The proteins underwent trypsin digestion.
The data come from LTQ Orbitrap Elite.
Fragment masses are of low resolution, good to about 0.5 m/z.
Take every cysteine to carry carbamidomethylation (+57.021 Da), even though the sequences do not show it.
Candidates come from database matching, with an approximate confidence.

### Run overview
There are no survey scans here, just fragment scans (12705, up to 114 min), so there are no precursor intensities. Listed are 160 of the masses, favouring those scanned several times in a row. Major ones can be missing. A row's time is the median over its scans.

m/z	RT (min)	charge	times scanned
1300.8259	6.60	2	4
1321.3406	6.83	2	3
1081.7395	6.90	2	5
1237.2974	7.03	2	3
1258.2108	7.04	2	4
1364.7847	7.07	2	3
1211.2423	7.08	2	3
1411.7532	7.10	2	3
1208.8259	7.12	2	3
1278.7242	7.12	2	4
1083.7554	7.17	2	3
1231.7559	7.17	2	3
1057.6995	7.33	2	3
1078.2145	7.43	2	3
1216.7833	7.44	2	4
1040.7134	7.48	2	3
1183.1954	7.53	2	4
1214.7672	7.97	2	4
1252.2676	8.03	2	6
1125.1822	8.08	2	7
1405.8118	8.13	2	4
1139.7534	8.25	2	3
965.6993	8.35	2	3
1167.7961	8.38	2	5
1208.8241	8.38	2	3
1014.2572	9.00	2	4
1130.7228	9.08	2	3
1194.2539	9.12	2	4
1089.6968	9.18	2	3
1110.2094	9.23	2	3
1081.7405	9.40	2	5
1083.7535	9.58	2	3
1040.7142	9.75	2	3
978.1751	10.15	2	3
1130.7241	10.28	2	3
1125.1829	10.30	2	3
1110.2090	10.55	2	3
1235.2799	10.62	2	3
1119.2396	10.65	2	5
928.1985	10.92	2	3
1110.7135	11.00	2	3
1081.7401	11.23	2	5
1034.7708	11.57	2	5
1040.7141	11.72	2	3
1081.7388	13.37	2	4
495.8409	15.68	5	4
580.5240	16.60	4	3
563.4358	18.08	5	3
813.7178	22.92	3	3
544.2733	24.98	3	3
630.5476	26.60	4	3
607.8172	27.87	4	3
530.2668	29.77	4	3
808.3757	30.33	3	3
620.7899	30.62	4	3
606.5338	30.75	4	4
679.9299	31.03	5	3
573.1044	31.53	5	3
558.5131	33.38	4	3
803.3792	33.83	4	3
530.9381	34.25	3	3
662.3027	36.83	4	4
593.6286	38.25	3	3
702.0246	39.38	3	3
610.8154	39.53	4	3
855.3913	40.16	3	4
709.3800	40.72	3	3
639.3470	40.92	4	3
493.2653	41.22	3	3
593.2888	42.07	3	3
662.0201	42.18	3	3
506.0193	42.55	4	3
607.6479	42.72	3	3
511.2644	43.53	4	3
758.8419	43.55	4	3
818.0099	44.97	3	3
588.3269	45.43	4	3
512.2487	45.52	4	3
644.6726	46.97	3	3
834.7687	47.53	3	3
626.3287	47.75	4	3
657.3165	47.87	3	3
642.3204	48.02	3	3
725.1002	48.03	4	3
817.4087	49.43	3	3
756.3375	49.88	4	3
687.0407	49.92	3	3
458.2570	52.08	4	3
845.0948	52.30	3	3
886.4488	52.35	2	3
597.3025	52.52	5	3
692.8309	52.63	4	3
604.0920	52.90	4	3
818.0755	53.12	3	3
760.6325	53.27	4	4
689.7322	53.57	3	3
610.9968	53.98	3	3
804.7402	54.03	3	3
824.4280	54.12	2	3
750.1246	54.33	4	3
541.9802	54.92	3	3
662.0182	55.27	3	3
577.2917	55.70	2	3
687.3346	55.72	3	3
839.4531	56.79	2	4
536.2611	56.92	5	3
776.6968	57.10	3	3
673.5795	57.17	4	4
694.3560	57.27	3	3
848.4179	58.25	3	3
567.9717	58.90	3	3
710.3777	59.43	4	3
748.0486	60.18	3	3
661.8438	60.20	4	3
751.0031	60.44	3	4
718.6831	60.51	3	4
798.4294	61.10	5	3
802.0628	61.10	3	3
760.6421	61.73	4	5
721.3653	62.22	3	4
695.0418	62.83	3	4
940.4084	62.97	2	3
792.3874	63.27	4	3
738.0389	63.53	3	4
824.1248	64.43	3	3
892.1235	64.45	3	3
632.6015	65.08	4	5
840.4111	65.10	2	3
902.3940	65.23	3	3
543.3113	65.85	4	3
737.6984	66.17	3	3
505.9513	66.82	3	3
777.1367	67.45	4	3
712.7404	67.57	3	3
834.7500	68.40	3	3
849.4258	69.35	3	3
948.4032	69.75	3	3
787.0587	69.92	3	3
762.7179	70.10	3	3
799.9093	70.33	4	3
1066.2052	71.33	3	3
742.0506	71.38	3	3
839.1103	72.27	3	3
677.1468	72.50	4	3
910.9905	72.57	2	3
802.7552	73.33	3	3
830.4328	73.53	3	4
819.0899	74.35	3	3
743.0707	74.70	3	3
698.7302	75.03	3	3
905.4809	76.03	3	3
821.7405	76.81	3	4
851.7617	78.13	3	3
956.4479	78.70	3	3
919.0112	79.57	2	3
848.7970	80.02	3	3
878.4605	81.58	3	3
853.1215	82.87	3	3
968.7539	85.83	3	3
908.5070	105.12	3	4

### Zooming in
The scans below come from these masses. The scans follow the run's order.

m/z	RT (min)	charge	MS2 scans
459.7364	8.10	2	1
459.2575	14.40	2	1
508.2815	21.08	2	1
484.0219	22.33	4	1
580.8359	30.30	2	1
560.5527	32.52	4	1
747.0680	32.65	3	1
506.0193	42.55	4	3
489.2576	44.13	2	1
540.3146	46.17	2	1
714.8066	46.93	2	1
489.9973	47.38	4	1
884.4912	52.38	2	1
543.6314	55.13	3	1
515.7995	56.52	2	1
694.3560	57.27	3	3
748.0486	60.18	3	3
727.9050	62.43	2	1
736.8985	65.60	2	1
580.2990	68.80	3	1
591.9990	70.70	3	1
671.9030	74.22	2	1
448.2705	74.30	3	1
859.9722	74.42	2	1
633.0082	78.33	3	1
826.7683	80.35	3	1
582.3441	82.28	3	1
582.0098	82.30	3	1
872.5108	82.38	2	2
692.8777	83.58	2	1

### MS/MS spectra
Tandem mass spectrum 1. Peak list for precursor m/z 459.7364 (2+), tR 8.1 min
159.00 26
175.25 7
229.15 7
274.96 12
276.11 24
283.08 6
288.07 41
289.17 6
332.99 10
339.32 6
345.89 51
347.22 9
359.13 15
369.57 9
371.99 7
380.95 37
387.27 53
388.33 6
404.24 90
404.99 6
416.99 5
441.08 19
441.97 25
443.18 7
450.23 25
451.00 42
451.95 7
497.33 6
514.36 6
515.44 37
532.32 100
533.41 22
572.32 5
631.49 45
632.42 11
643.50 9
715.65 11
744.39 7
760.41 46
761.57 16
Fragment matches:
y1 +R: 175.25
y2 +T: 276.11
y3 +A: 347.22
y4 +G: 404.24
y5 +Q: 532.32
y6 +V: 631.49
y7 +E: 760.41
y7 2+: 380.95
b2 +SA: 159.00
b3 +E: 288.07
b4 +V: 387.27
b5 +Q: 515.44
b6 +G: 572.32
b7 +A: 643.50
b8 +T: 744.39
y5-H2O: 514.36
b5-H2O: 497.33
a4: 359.13
parent-H2O 2+: 451.00
b4 isotope: 388.33
y5 isotope: 533.41
y6 isotope: 632.42
y7 isotope: 761.57
Plausible peptides:
* SAEVQGATR: 0.99

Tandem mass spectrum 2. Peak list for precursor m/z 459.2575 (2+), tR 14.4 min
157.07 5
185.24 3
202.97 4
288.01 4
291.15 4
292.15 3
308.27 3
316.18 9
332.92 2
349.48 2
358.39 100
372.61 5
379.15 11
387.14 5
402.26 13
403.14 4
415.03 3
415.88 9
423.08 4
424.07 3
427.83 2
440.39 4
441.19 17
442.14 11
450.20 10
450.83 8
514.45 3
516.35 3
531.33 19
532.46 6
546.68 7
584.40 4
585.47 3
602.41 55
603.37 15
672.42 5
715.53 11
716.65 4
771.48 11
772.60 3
Fragment matches:
y3 +RVK: 402.26
y4 +E: 531.33
y5 +A: 602.41
y6 +I: 715.53
y6 2+: 358.39
y7 2+ +D: 415.88
b2 +SD: 202.97
b3 +I: 316.18
b4 +A: 387.14
b5 +E: 516.35
b6 +R: 672.42
b7 +V: 771.48
y5-H2O: 584.40
parent-H2O 2+: 450.20
y3 isotope: 403.14
y4 isotope: 532.46
y5 isotope: 603.37
y6 isotope: 716.65
b7 isotope: 772.60
Plausible peptides:
* SDIAERVK: 0.99

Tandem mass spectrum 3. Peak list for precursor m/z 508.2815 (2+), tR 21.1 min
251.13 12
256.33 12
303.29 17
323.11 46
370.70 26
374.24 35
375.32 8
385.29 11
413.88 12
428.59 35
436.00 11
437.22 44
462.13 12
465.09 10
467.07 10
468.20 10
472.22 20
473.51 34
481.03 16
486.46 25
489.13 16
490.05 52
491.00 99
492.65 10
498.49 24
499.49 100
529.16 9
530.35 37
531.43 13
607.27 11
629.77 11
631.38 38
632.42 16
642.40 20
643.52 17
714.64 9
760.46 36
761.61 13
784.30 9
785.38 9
Fragment matches:
y2 +QR: 303.29
y3 +A: 374.24
y5 +GV: 530.35
y6 +T: 631.38
y7 +E: 760.46
y8 2+ +I: 437.22
b3 +AAI: 256.33
b4 +E: 385.29
b7 +TGV: 642.40
parent-H2O 2+: 499.49
y3 isotope: 375.32
y5 isotope: 531.43
y6 isotope: 632.42
y7 isotope: 761.61
Plausible peptides:
* AAIETGVAQR: 0.99

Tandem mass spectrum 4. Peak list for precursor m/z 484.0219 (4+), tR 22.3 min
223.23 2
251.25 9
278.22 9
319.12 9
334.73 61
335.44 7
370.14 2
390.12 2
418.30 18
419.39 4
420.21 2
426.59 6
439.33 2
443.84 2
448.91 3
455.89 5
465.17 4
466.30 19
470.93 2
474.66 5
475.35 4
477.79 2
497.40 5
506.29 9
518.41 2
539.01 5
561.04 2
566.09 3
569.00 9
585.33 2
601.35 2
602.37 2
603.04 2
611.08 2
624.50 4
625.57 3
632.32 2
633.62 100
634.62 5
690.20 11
Fragment matches:
y3 +GSR: 319.12
y4 +V: 418.30
y5 2+ +H: 278.22
y6 2+ +I: 334.73
y8 2+ +ID: 448.91
y9 2+ +P: 497.40
y11 2+ +PN: 603.04
b8 2+: 470.93
b11 2+ +PID: 633.62
b12 2+ +I: 690.20
b13 3+ +H: 506.29
y4 isotope: 419.39
Plausible peptides:
* TENKKKPNPIDIHVGSR: 0.99

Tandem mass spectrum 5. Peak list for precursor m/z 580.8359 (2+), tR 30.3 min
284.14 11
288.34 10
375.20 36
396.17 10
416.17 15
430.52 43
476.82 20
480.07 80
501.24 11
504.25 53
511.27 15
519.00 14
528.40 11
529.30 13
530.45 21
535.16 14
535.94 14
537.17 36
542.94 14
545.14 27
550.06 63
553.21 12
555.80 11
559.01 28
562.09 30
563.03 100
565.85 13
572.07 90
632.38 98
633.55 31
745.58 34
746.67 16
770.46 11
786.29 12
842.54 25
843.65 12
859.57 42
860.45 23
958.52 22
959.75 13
Fragment matches:
y3 +SIR: 375.20
y4 +E: 504.25
y5 +K: 632.38
y6 +L: 745.58
y7 +N: 859.57
y7 2+: 430.52
y8 +V: 958.52
y8 2+: 480.07
y9 2+ +T: 530.45
b4: 416.17
b5 +L: 529.30
b7 +KE: 786.29
b3-H2O: 284.14
b5-H2O: 511.27
a5: 501.24
parent-H2O 2+: 572.07
y5 isotope: 633.55
y6 isotope: 746.67
y7 isotope: 860.45
Plausible peptides:
* TTVNLKESIR: 0.99

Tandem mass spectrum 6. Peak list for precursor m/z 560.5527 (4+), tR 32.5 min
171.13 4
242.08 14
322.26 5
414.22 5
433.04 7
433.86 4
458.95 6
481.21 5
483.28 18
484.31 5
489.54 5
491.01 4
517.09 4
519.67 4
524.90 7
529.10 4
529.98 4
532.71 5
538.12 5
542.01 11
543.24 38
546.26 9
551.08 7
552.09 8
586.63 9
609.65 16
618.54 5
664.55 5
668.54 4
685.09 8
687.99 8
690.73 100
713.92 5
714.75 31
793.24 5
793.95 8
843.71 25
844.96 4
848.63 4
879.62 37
Fragment matches:
y5: 483.28
y5 2+: 242.08
y8 +GGA: 668.54
y12 2+: 546.26
y15 2+ +PAD: 687.99
y19 3+: 609.65
y22 3+ +GAD: 690.73
b2 +VA: 171.13
b5 +GAD: 414.22
b18 2+: 843.71
b19 3+ +A: 586.63
y5 isotope: 484.31
Plausible peptides:
* VAGADLKPLPADHNATGGAPAAKP: 0.99

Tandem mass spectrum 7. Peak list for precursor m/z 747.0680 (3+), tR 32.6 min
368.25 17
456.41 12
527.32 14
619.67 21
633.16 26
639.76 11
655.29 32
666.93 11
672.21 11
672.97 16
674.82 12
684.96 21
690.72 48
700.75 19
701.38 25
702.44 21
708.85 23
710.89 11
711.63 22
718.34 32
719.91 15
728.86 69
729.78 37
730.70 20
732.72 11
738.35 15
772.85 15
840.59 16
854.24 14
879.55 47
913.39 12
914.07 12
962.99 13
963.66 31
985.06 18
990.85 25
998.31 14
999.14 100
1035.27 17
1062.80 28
Fragment matches:
y10: 840.59
y14 2+: 639.76
y19 2+: 913.39
y22 2+ +GAD: 1035.27
y22 3+: 690.72
b6: 527.32
b7 +K: 655.29
b14 2+: 700.75
b21 2+: 962.99
b23 2+ +AK: 1062.80
y4-H2O: 368.25
Plausible peptides:
* VAGADLKPLPADHNATGGAPAAKP: 0.90

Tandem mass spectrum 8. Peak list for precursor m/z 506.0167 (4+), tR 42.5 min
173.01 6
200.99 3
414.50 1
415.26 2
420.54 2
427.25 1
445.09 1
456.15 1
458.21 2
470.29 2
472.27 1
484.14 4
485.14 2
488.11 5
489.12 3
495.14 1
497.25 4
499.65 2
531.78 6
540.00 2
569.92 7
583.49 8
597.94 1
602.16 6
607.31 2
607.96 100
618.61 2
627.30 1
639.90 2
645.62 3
Fragment matches:
y8 2+: 540.00
y9 2+ +S: 583.49
y15 3+: 607.96
b2 +SL: 200.99
a2: 173.01
Plausible peptides:
* SLNDGQKISYEIVQDRR: 0.95

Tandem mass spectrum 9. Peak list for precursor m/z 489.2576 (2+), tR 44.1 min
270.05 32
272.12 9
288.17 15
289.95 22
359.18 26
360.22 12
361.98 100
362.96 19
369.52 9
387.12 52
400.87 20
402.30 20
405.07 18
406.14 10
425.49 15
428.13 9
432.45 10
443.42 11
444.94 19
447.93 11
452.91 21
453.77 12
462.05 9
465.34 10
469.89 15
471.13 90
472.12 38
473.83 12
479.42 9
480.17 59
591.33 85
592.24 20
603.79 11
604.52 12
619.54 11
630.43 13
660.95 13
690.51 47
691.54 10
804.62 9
Fragment matches:
y3 +TER: 405.07
y4 +W: 591.33
y5 +V: 690.51
y6 2+ +L: 402.30
b3 +SSL: 288.17
b4 +V: 387.12
b3-H2O: 270.05
parent-H2O 2+: 480.17
y4 isotope: 592.24
y5 isotope: 691.54
Plausible peptides:
* SSLVWTER: 0.98

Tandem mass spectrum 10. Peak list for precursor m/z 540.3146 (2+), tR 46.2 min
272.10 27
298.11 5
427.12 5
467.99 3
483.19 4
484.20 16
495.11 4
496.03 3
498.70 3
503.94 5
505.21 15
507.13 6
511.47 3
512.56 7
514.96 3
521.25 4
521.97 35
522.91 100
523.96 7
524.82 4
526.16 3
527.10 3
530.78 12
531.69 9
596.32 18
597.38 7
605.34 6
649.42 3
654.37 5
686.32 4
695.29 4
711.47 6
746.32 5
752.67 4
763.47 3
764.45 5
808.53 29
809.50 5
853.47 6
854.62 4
Fragment matches:
y2 +PR: 272.10
y4 +PD: 484.20
y6 +GL: 654.37
y7 +G: 711.47
y9 +AA: 853.47
b3 +LLA: 298.11
b6 +AGG: 483.19
b7 +L: 596.32
b9 +PD: 808.53
y8-H2O: 764.45
b9 isotope: 809.50
y9 isotope: 854.62
Plausible peptides:
* LLAAGGLPDPR: 0.99

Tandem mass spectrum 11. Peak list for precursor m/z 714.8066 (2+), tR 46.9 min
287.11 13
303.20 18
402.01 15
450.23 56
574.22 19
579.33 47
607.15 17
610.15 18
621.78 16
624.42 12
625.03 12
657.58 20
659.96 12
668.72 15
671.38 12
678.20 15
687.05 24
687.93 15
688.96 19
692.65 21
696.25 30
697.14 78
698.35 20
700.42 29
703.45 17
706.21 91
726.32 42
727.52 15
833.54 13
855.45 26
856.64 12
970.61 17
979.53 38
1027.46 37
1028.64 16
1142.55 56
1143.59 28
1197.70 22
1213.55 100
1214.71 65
Fragment matches:
y3 +AGR: 303.20
y4 +F: 450.23
y5 +E: 579.33
y6 +F: 726.32
y7 +E: 855.45
y9 +GD: 1027.46
y10 +D: 1142.55
y11 +A: 1213.55
y12 2+ +Q: 671.38
b3 +SQA: 287.11
b6 +DGD: 574.22
b9 +EFE: 979.53
parent-H2O 2+: 706.21
y7 isotope: 856.64
y9 isotope: 1028.64
y10 isotope: 1143.59
y11 isotope: 1214.71
Plausible peptides:
* SQADGDEFEFAGR: 0.99

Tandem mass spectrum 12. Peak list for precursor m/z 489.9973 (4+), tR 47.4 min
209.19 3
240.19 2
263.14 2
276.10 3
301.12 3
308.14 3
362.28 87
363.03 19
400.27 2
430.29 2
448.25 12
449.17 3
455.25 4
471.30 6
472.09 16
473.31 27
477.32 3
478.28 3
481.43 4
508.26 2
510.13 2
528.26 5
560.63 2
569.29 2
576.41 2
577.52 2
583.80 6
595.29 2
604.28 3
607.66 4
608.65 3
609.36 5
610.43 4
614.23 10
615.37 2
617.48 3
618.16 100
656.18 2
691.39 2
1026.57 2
Fragment matches:
y3 +PGK: 301.12
y4 +F: 448.25
y5 +K: 576.41
y6 2+ +F: 362.28
b2 +HA: 209.19
b5 +FGD: 528.26
b11 2+: 618.16
b12 2+ +F: 691.39
y4-H2O: 430.29
y4 isotope: 449.17
Plausible peptides:
* HAFGDQYKATDFKFPGK: 0.99

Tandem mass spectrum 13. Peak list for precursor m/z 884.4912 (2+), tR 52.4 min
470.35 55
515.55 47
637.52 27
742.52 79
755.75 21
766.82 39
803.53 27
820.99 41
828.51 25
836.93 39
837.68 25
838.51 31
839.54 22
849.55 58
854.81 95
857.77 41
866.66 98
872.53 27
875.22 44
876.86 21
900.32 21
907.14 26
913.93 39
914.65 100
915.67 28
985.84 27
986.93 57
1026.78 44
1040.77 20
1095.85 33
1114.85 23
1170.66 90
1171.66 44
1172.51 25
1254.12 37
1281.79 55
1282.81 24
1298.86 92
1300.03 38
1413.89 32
Fragment matches:
y5: 515.55
y7 +NI: 742.52
y8 +D: 857.77
y9 +G: 914.65
y10 +A: 985.84
y12 +GQ: 1170.66
y13 +Q: 1298.86
y14 +D: 1413.89
b4: 470.35
b8: 854.81
b10 +GD: 1026.78
b6-H2O: 637.52
b8-NH3: 837.68
y9 isotope: 915.67
y12 isotope: 1171.66
y13 isotope: 1300.03
Plausible peptides:
* KLLDQGQAGDNIGALVR: 0.99

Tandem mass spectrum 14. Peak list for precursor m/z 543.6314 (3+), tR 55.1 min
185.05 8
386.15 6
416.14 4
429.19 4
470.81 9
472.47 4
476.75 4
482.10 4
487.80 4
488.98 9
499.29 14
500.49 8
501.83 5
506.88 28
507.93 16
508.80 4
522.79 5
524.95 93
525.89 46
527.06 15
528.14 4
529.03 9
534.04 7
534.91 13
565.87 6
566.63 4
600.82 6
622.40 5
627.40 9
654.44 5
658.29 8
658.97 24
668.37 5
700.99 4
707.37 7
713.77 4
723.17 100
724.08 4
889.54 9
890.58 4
Fragment matches:
y3 +NPR: 386.15
y4 +L: 499.29
y5 +Q: 627.40
y10 2+: 600.82
y11 2+ +D: 658.29
y12 2+ +E: 723.17
b2 +AI: 185.05
b4 +ED: 429.19
b8: 889.54
b9 2+ +L: 501.83
b10 2+ +Q: 565.87
b11 2+ +L: 622.40
b8 isotope: 890.58
Plausible peptides:
* AIEDFNKALQLNPR: 0.99

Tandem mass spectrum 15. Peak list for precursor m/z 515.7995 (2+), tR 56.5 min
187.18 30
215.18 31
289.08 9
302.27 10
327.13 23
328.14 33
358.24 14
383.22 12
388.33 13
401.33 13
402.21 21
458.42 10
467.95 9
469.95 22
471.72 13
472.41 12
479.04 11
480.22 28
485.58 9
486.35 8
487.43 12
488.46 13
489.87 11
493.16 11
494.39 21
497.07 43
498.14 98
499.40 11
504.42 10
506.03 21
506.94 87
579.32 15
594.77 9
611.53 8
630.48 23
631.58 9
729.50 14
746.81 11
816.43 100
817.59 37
Fragment matches:
y2 +NR: 289.08
y3 +L: 402.21
y5 +DL: 630.48
y6 +V: 729.50
y7 +S: 816.43
b2 +TL: 215.18
b3 +S: 302.27
b4 +V: 401.33
b4-H2O: 383.22
b6-H2O: 611.53
a2: 187.18
parent-H2O 2+: 506.94
y5 isotope: 631.58
y7 isotope: 817.59
Plausible peptides:
* TLSVDLLNR: 0.99

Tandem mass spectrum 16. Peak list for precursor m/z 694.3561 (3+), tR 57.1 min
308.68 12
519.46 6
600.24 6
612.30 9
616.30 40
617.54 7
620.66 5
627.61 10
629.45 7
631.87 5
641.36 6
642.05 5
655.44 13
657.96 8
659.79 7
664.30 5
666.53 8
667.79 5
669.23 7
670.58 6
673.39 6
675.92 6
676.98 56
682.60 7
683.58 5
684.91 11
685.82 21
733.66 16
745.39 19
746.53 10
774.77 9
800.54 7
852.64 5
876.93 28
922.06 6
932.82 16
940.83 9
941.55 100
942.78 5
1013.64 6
Fragment matches:
y4: 519.46
y5 +P: 616.30
y5 2+: 308.68
y6 +E: 745.39
y13 2+: 774.77
y15 2+ +GF: 876.93
y16 2+ +E: 940.83
b11 2+: 612.30
b13 2+ +LE: 733.66
y6 isotope: 746.53
Plausible peptides:
* TVEGFYQVKNGLEPCIAR: 0.90

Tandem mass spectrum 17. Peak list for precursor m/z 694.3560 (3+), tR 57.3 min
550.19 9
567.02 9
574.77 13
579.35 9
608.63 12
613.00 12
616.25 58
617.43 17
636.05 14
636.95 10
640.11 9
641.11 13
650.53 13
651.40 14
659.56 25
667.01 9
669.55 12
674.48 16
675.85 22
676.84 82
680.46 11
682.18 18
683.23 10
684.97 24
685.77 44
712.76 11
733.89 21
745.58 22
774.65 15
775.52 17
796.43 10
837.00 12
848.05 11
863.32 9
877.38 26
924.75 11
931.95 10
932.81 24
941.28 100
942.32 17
The same precursor as scan 16 and at about the same time. Shared peaks include that scan's y5, y13 2+ and y16 2+.
Fragment matches:
y5: 616.25
y10 2+: 579.35
y13 2+ +YQV: 774.65
y14 2+ +F: 848.05
y16 2+ +EG: 941.28
y5 isotope: 617.43
Plausible peptides:
* TVEGFYQVKNGLEPCIAR: 0.90

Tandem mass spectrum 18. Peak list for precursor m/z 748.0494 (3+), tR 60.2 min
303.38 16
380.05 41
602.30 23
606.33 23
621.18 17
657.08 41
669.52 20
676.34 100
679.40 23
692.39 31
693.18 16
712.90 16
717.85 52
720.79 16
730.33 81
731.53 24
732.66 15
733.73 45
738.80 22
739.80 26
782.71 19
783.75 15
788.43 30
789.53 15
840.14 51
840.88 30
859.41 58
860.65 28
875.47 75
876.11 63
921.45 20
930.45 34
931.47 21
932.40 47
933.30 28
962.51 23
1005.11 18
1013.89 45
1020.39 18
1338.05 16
Fragment matches:
y6: 602.30
y8 +AD: 788.43
y9 +A: 859.41
y10 +A: 930.45
y15 2+: 782.71
y16 2+ +D: 840.14
y17 2+ +A: 875.47
y18 2+ +L: 932.40
y19 2+ +Y: 1013.89
y19 3+: 676.34
b3 +TDY: 380.05
b6 +LAD: 679.40
b11 2+: 657.08
b12 2+ +A: 692.39
b19 2+: 1020.39
y8 isotope: 789.53
y10 isotope: 931.47
Plausible peptides:
* TDYLADVKKYDAAADEAVVGK: 0.99

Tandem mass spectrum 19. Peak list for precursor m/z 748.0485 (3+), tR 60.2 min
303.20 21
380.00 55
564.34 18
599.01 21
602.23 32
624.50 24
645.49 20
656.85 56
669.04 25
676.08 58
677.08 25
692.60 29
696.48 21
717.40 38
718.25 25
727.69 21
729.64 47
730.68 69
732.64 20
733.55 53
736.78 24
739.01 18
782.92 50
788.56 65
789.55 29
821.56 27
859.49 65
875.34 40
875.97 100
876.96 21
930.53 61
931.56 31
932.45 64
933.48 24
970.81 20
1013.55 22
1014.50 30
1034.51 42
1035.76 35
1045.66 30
Same precursor as scan 18 and at about the same time. The peaks in common include that scan's y8, y9, y10, y15 2+, y17 2+, y18 2+, y19 2+ and y19 3+.
Fragment matches:
y3 +VGK: 303.20
y6 +EAV: 602.23
y7 +D: 717.40
y8 +A: 788.56
y9 +A: 859.49
y10 +A: 930.53
y11 +D: 1045.66
y13 2+ +KY: 669.04
y15 2+ +VK: 782.92
y17 2+ +AD: 875.34
y18 2+ +L: 932.45
y19 2+ +Y: 1013.55
y19 3+: 676.08
b3 +TDY: 380.00
b5 +LA: 564.34
b9: 1034.51
b11 2+ +YD: 656.85
b12 2+ +A: 692.60
b18 2+: 970.81
y8 isotope: 789.55
y10 isotope: 931.56
Plausible peptides:
* TDYLADVKKYDAAADEAVVGK: 0.99

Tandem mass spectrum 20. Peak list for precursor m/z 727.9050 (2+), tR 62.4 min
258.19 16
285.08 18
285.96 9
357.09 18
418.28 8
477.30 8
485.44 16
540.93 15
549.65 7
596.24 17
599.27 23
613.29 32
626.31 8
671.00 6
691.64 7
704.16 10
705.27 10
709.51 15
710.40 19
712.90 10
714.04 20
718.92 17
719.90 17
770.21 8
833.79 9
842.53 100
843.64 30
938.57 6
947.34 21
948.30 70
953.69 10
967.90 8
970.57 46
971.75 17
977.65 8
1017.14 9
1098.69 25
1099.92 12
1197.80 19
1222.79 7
Fragment matches:
y4: 418.28
y8: 842.53
y9 +Q: 970.57
y10 +Q: 1098.69
y10 2+: 549.65
y11 +V: 1197.80
b2 +WA: 258.19
b3 +V: 357.09
b5 +QQ: 613.29
b6 +P: 710.40
b8 +DI: 938.57
y10-H2O 2+: 540.93
b5-NH3: 596.24
parent-H2O 2+: 718.92
y8 isotope: 843.64
y9 isotope: 971.75
Plausible peptides:
* WAVQQPDIVALSK: 0.99

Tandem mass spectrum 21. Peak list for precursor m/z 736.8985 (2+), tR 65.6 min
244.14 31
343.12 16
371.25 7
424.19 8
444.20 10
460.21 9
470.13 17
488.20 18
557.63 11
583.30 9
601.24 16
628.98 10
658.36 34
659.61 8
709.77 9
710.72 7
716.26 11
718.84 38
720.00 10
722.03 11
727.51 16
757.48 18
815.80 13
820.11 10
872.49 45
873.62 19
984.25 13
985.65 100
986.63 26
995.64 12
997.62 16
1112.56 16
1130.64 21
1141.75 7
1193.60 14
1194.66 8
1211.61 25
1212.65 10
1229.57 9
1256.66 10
Fragment matches:
y2 +PK: 244.14
y3 +V: 343.12
y4 +T: 444.20
y6 +TL: 658.36
y7 +V: 757.48
y8 +D: 872.49
y9 +L: 985.65
y11 +GV: 1141.75
y12 +D: 1256.66
y12 2+: 628.98
b5: 488.20
b6 +L: 601.24
b7 +D: 716.26
b11: 1130.64
b12 +V: 1229.57
b4-H2O: 371.25
b5-H2O: 470.13
b6-H2O: 583.30
b11-H2O: 1112.56
b12-H2O: 1211.61
a5: 460.21
y8 isotope: 873.62
y9 isotope: 986.63
b12-H2O isotope: 1212.65
Plausible peptides:
* SEDGVLDVTLTVPK: 0.99

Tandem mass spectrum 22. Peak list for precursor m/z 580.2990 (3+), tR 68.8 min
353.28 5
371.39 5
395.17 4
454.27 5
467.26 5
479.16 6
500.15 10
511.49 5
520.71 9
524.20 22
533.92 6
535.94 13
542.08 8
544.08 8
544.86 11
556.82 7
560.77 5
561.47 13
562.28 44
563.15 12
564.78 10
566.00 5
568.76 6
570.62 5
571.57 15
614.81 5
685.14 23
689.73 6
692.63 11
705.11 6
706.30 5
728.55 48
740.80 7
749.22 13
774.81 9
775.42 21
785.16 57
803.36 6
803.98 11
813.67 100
Fragment matches:
y12 2+: 685.14
y13 2+ +S: 728.55
y15 2+ +GI: 813.67
b4: 371.39
b14 2+: 774.81
b15 2+ +G: 803.36
b4-H2O: 353.28
y14 2+ or y7: 785.16
Plausible peptides:
* IGISPDGKWKFFTAGD: 0.90

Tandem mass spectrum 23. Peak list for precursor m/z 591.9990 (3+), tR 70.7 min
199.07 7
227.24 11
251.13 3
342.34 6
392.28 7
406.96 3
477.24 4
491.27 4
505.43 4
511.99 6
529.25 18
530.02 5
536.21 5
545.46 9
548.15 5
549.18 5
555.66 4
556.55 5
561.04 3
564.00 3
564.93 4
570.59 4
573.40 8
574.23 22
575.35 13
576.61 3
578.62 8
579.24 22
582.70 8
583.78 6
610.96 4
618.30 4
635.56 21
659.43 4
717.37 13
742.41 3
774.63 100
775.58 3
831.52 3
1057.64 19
Fragment matches:
y5: 659.43
y9: 1057.64
y9 2+: 529.25
y10 2+ +V: 579.24
y11 2+ +I: 635.56
y13 2+ +DY: 774.63
b2 +LL: 227.24
b3 +D: 342.34
b6 or y12 2+: 717.37
Plausible peptides:
* LLDYIVPDSVHVLYK: 0.90

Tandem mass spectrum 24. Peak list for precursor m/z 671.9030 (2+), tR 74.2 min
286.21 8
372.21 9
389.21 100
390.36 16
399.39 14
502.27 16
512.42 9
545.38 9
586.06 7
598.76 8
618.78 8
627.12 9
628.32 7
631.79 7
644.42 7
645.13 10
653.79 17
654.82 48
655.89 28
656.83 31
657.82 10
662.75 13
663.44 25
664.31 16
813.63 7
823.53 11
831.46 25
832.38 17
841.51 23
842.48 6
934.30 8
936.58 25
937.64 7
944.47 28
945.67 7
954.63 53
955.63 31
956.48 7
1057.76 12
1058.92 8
Fragment matches:
y3 +NQK: 389.21
y4 +L: 502.27
y7 +DTI: 831.46
y8 +L: 944.47
y9 +I: 1057.76
y10 2+ +I: 586.06
b3 +TAI: 286.21
b4 +I: 399.39
b5 +L: 512.42
b8 +DTI: 841.51
b9 +L: 954.63
y3-NH3: 372.21
b8-H2O: 823.53
b9-H2O: 936.58
parent-H2O 2+: 662.75
y3 isotope: 390.36
y7 isotope: 832.38
b8 isotope: 842.48
b9-H2O isotope: 937.64
b9 isotope: 955.63
y9 isotope: 1058.92
Plausible peptides:
* TAIILDTILNQK: 0.99

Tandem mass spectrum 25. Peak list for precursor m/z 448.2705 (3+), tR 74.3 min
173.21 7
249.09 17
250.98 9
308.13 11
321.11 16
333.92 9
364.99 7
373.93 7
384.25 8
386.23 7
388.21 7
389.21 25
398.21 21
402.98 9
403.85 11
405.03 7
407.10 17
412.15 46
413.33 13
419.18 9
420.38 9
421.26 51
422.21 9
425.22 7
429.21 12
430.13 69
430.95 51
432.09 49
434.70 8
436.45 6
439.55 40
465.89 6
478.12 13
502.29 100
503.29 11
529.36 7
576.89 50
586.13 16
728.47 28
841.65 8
Same neutral mass as scan 24, at another charge and at about the same time. Shared peaks include scan 24's b8, y3, y4 and y10 2+.
Fragment matches:
y3 +NQK: 389.21
y4 +L: 502.29
y5 2+ +I: 308.13
y9 2+: 529.36
y10 2+ +I: 586.13
b2 +TA: 173.21
b7: 728.47
b7 2+: 364.99
b8 +I: 841.65
b8 2+: 421.26
b9 2+ +L: 478.12
b8-H2O 2+: 412.15
y4 isotope: 503.29
Plausible peptides:
* TAIILDTILNQK: 0.90

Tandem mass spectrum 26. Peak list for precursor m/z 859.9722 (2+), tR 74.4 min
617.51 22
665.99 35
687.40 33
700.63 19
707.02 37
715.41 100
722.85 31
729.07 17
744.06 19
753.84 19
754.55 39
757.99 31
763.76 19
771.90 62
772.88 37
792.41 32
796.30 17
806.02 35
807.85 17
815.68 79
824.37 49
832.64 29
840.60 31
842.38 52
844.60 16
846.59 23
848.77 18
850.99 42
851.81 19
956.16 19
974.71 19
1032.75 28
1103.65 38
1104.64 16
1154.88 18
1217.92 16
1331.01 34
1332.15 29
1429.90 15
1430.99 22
Fragment matches:
y7: 687.40
y10 +ESA: 974.71
y14 2+: 722.85
b6: 617.51
b10: 1032.75
b11 +A: 1103.65
b12 +N: 1217.92
b13 +I: 1331.01
b13 2+: 665.99
b14 +V: 1429.90
a8: 846.59
b16 2+ or y16-H2O 2+: 815.68
parent-H2O 2+: 850.99
b11 isotope: 1104.64
b13 isotope: 1332.15
Plausible peptides:
* AFGVELKESAANIVLSA: 0.99

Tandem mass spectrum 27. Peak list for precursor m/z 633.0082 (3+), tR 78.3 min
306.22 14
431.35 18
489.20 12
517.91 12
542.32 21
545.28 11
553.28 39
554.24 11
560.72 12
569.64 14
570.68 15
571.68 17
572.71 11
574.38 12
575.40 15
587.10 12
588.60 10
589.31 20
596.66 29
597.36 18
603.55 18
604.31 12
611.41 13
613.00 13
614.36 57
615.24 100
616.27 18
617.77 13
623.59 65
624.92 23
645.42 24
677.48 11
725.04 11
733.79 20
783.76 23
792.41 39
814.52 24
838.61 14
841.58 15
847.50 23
Fragment matches:
y4: 431.35
y6 +DV: 645.42
y7 +F: 792.41
y10 2+ +YGA: 542.32
y16 2+: 841.58
b8: 814.52
b10 2+ +YG: 517.91
b11 2+ +A: 553.28
b16 2+: 847.50
Plausible peptides:
* KSVAESIVYGAFDVVQGK: 0.99

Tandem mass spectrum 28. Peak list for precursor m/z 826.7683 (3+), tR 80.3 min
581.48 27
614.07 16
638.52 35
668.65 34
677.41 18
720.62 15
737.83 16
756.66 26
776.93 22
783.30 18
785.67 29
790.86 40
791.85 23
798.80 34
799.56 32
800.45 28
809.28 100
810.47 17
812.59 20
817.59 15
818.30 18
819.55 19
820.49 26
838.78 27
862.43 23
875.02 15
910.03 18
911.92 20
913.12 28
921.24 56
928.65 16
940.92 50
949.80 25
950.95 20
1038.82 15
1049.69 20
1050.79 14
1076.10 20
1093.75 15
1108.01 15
Fragment matches:
y4: 581.48
y5 +G: 638.52
y7 +TV: 838.78
b13 2+: 677.41
b15 2+ +SE: 785.67
b18 2+ +ATV: 921.24
b19 2+ +G: 949.80
b13-H2O 2+: 668.65
b19-H2O 2+: 940.92
b10 or y9: 1038.82
Plausible peptides:
* ATEIRVPTLGESVSEATVGTWFK: 0.90

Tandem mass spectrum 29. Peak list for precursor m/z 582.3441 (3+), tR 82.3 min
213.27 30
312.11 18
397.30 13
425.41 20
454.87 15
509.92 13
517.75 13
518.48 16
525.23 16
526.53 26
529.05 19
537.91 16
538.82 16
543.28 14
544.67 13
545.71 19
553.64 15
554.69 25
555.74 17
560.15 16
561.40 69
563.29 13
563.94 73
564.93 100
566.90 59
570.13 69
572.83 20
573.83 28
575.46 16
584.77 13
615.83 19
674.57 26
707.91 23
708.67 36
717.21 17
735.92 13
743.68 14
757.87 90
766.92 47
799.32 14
Fragment matches:
y5: 561.40
y6 +L: 674.57
y14 2+: 717.21
y15 2+ +V: 766.92
b2 +VL: 213.27
b4 +VI: 425.41
Plausible peptides:
* VLVIASIDGTTLSDVLK with an M+1 precursor: 0.60

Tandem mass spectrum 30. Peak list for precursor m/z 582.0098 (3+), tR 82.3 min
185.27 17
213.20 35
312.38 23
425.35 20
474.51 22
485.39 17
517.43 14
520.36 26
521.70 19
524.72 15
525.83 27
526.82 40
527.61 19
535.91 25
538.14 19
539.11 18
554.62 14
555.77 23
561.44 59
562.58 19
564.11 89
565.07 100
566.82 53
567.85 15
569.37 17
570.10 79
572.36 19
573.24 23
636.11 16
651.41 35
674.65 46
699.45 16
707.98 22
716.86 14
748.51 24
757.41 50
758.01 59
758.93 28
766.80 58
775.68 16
Fragment matches:
y4: 474.51
y5 +S: 561.44
y6 +L: 674.65
y7 +T: 775.68
y15 2+: 766.80
b2 +VL: 213.20
b3 +V: 312.38
b4 +I: 425.35
b10 2+: 485.39
b11 2+ +T: 535.91
b13 2+ +LS: 636.11
b11-H2O 2+: 526.82
a2: 185.27
y5 isotope: 562.58
Plausible peptides:
* VLVIASIDGTTLSDVLK: 0.99

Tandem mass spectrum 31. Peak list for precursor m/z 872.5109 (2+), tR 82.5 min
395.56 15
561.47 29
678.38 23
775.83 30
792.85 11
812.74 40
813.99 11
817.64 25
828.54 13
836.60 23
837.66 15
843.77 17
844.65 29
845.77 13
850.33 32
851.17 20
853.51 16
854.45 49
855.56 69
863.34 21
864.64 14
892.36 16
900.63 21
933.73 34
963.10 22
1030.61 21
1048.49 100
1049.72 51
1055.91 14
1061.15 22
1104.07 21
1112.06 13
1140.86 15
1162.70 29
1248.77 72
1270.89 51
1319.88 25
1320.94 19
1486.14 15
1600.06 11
Fragment matches:
y5: 561.47
y9: 933.73
y12 +SID: 1248.77
y13 +A: 1319.88
b13: 1270.89
y10-H2O: 1030.61
y13 isotope: 1320.94
Plausible peptides:
* VLVIASIDGTTLSDVLK: 0.90

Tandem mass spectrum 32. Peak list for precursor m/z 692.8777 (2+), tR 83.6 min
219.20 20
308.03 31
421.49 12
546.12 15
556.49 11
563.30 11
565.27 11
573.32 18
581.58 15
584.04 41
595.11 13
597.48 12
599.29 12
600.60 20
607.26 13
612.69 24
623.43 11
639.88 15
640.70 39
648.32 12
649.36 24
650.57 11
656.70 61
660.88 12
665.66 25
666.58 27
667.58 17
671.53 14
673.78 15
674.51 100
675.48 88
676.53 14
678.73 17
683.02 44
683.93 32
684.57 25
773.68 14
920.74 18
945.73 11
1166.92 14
Fragment matches:
y2 +LS: 219.20
y6: 573.32
y8 +AE: 773.68
b12: 1166.92
Plausible peptides:
* NNAQLAAEIAVALS: 0.90

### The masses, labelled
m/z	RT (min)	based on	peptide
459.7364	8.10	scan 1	SAEVQGATR
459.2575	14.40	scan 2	SDIAERVK
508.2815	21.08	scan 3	AAIETGVAQR
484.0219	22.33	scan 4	TENKKKPNPIDIHVGSR
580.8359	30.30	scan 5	TTVNLKESIR
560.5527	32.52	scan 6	VAGADLKPLPADHNATGGAPAAKP
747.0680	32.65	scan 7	VAGADLKPLPADHNATGGAPAAKP
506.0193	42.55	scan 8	SLNDGQKISYEIVQDRR
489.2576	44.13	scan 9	SSLVWTER
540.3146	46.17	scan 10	LLAAGGLPDPR
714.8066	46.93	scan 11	SQADGDEFEFAGR
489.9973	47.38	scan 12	HAFGDQYKATDFKFPGK
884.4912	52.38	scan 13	KLLDQGQAGDNIGALVR
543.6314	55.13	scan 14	AIEDFNKALQLNPR
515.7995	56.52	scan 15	TLSVDLLNR
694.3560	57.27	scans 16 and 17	TVEGFYQVKNGLEPCIAR
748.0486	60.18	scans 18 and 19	TDYLADVKKYDAAADEAVVGK
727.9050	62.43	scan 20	WAVQQPDIVALSK
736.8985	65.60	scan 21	SEDGVLDVTLTVPK
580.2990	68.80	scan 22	IGISPDGKWKFFTAGD
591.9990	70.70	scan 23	LLDYIVPDSVHVLYK
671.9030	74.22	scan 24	TAIILDTILNQK
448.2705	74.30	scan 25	TAIILDTILNQK
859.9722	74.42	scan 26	AFGVELKESAANIVLSA
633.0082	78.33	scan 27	KSVAESIVYGAFDVVQGK
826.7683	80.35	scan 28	ATEIRVPTLGESVSEATVGTWFK
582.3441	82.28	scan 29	VLVIASIDGTTLSDVLK with an M+1 precursor (uncertain)
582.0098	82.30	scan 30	VLVIASIDGTTLSDVLK
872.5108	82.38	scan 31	VLVIASIDGTTLSDVLK
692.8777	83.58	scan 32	NNAQLAAEIAVALS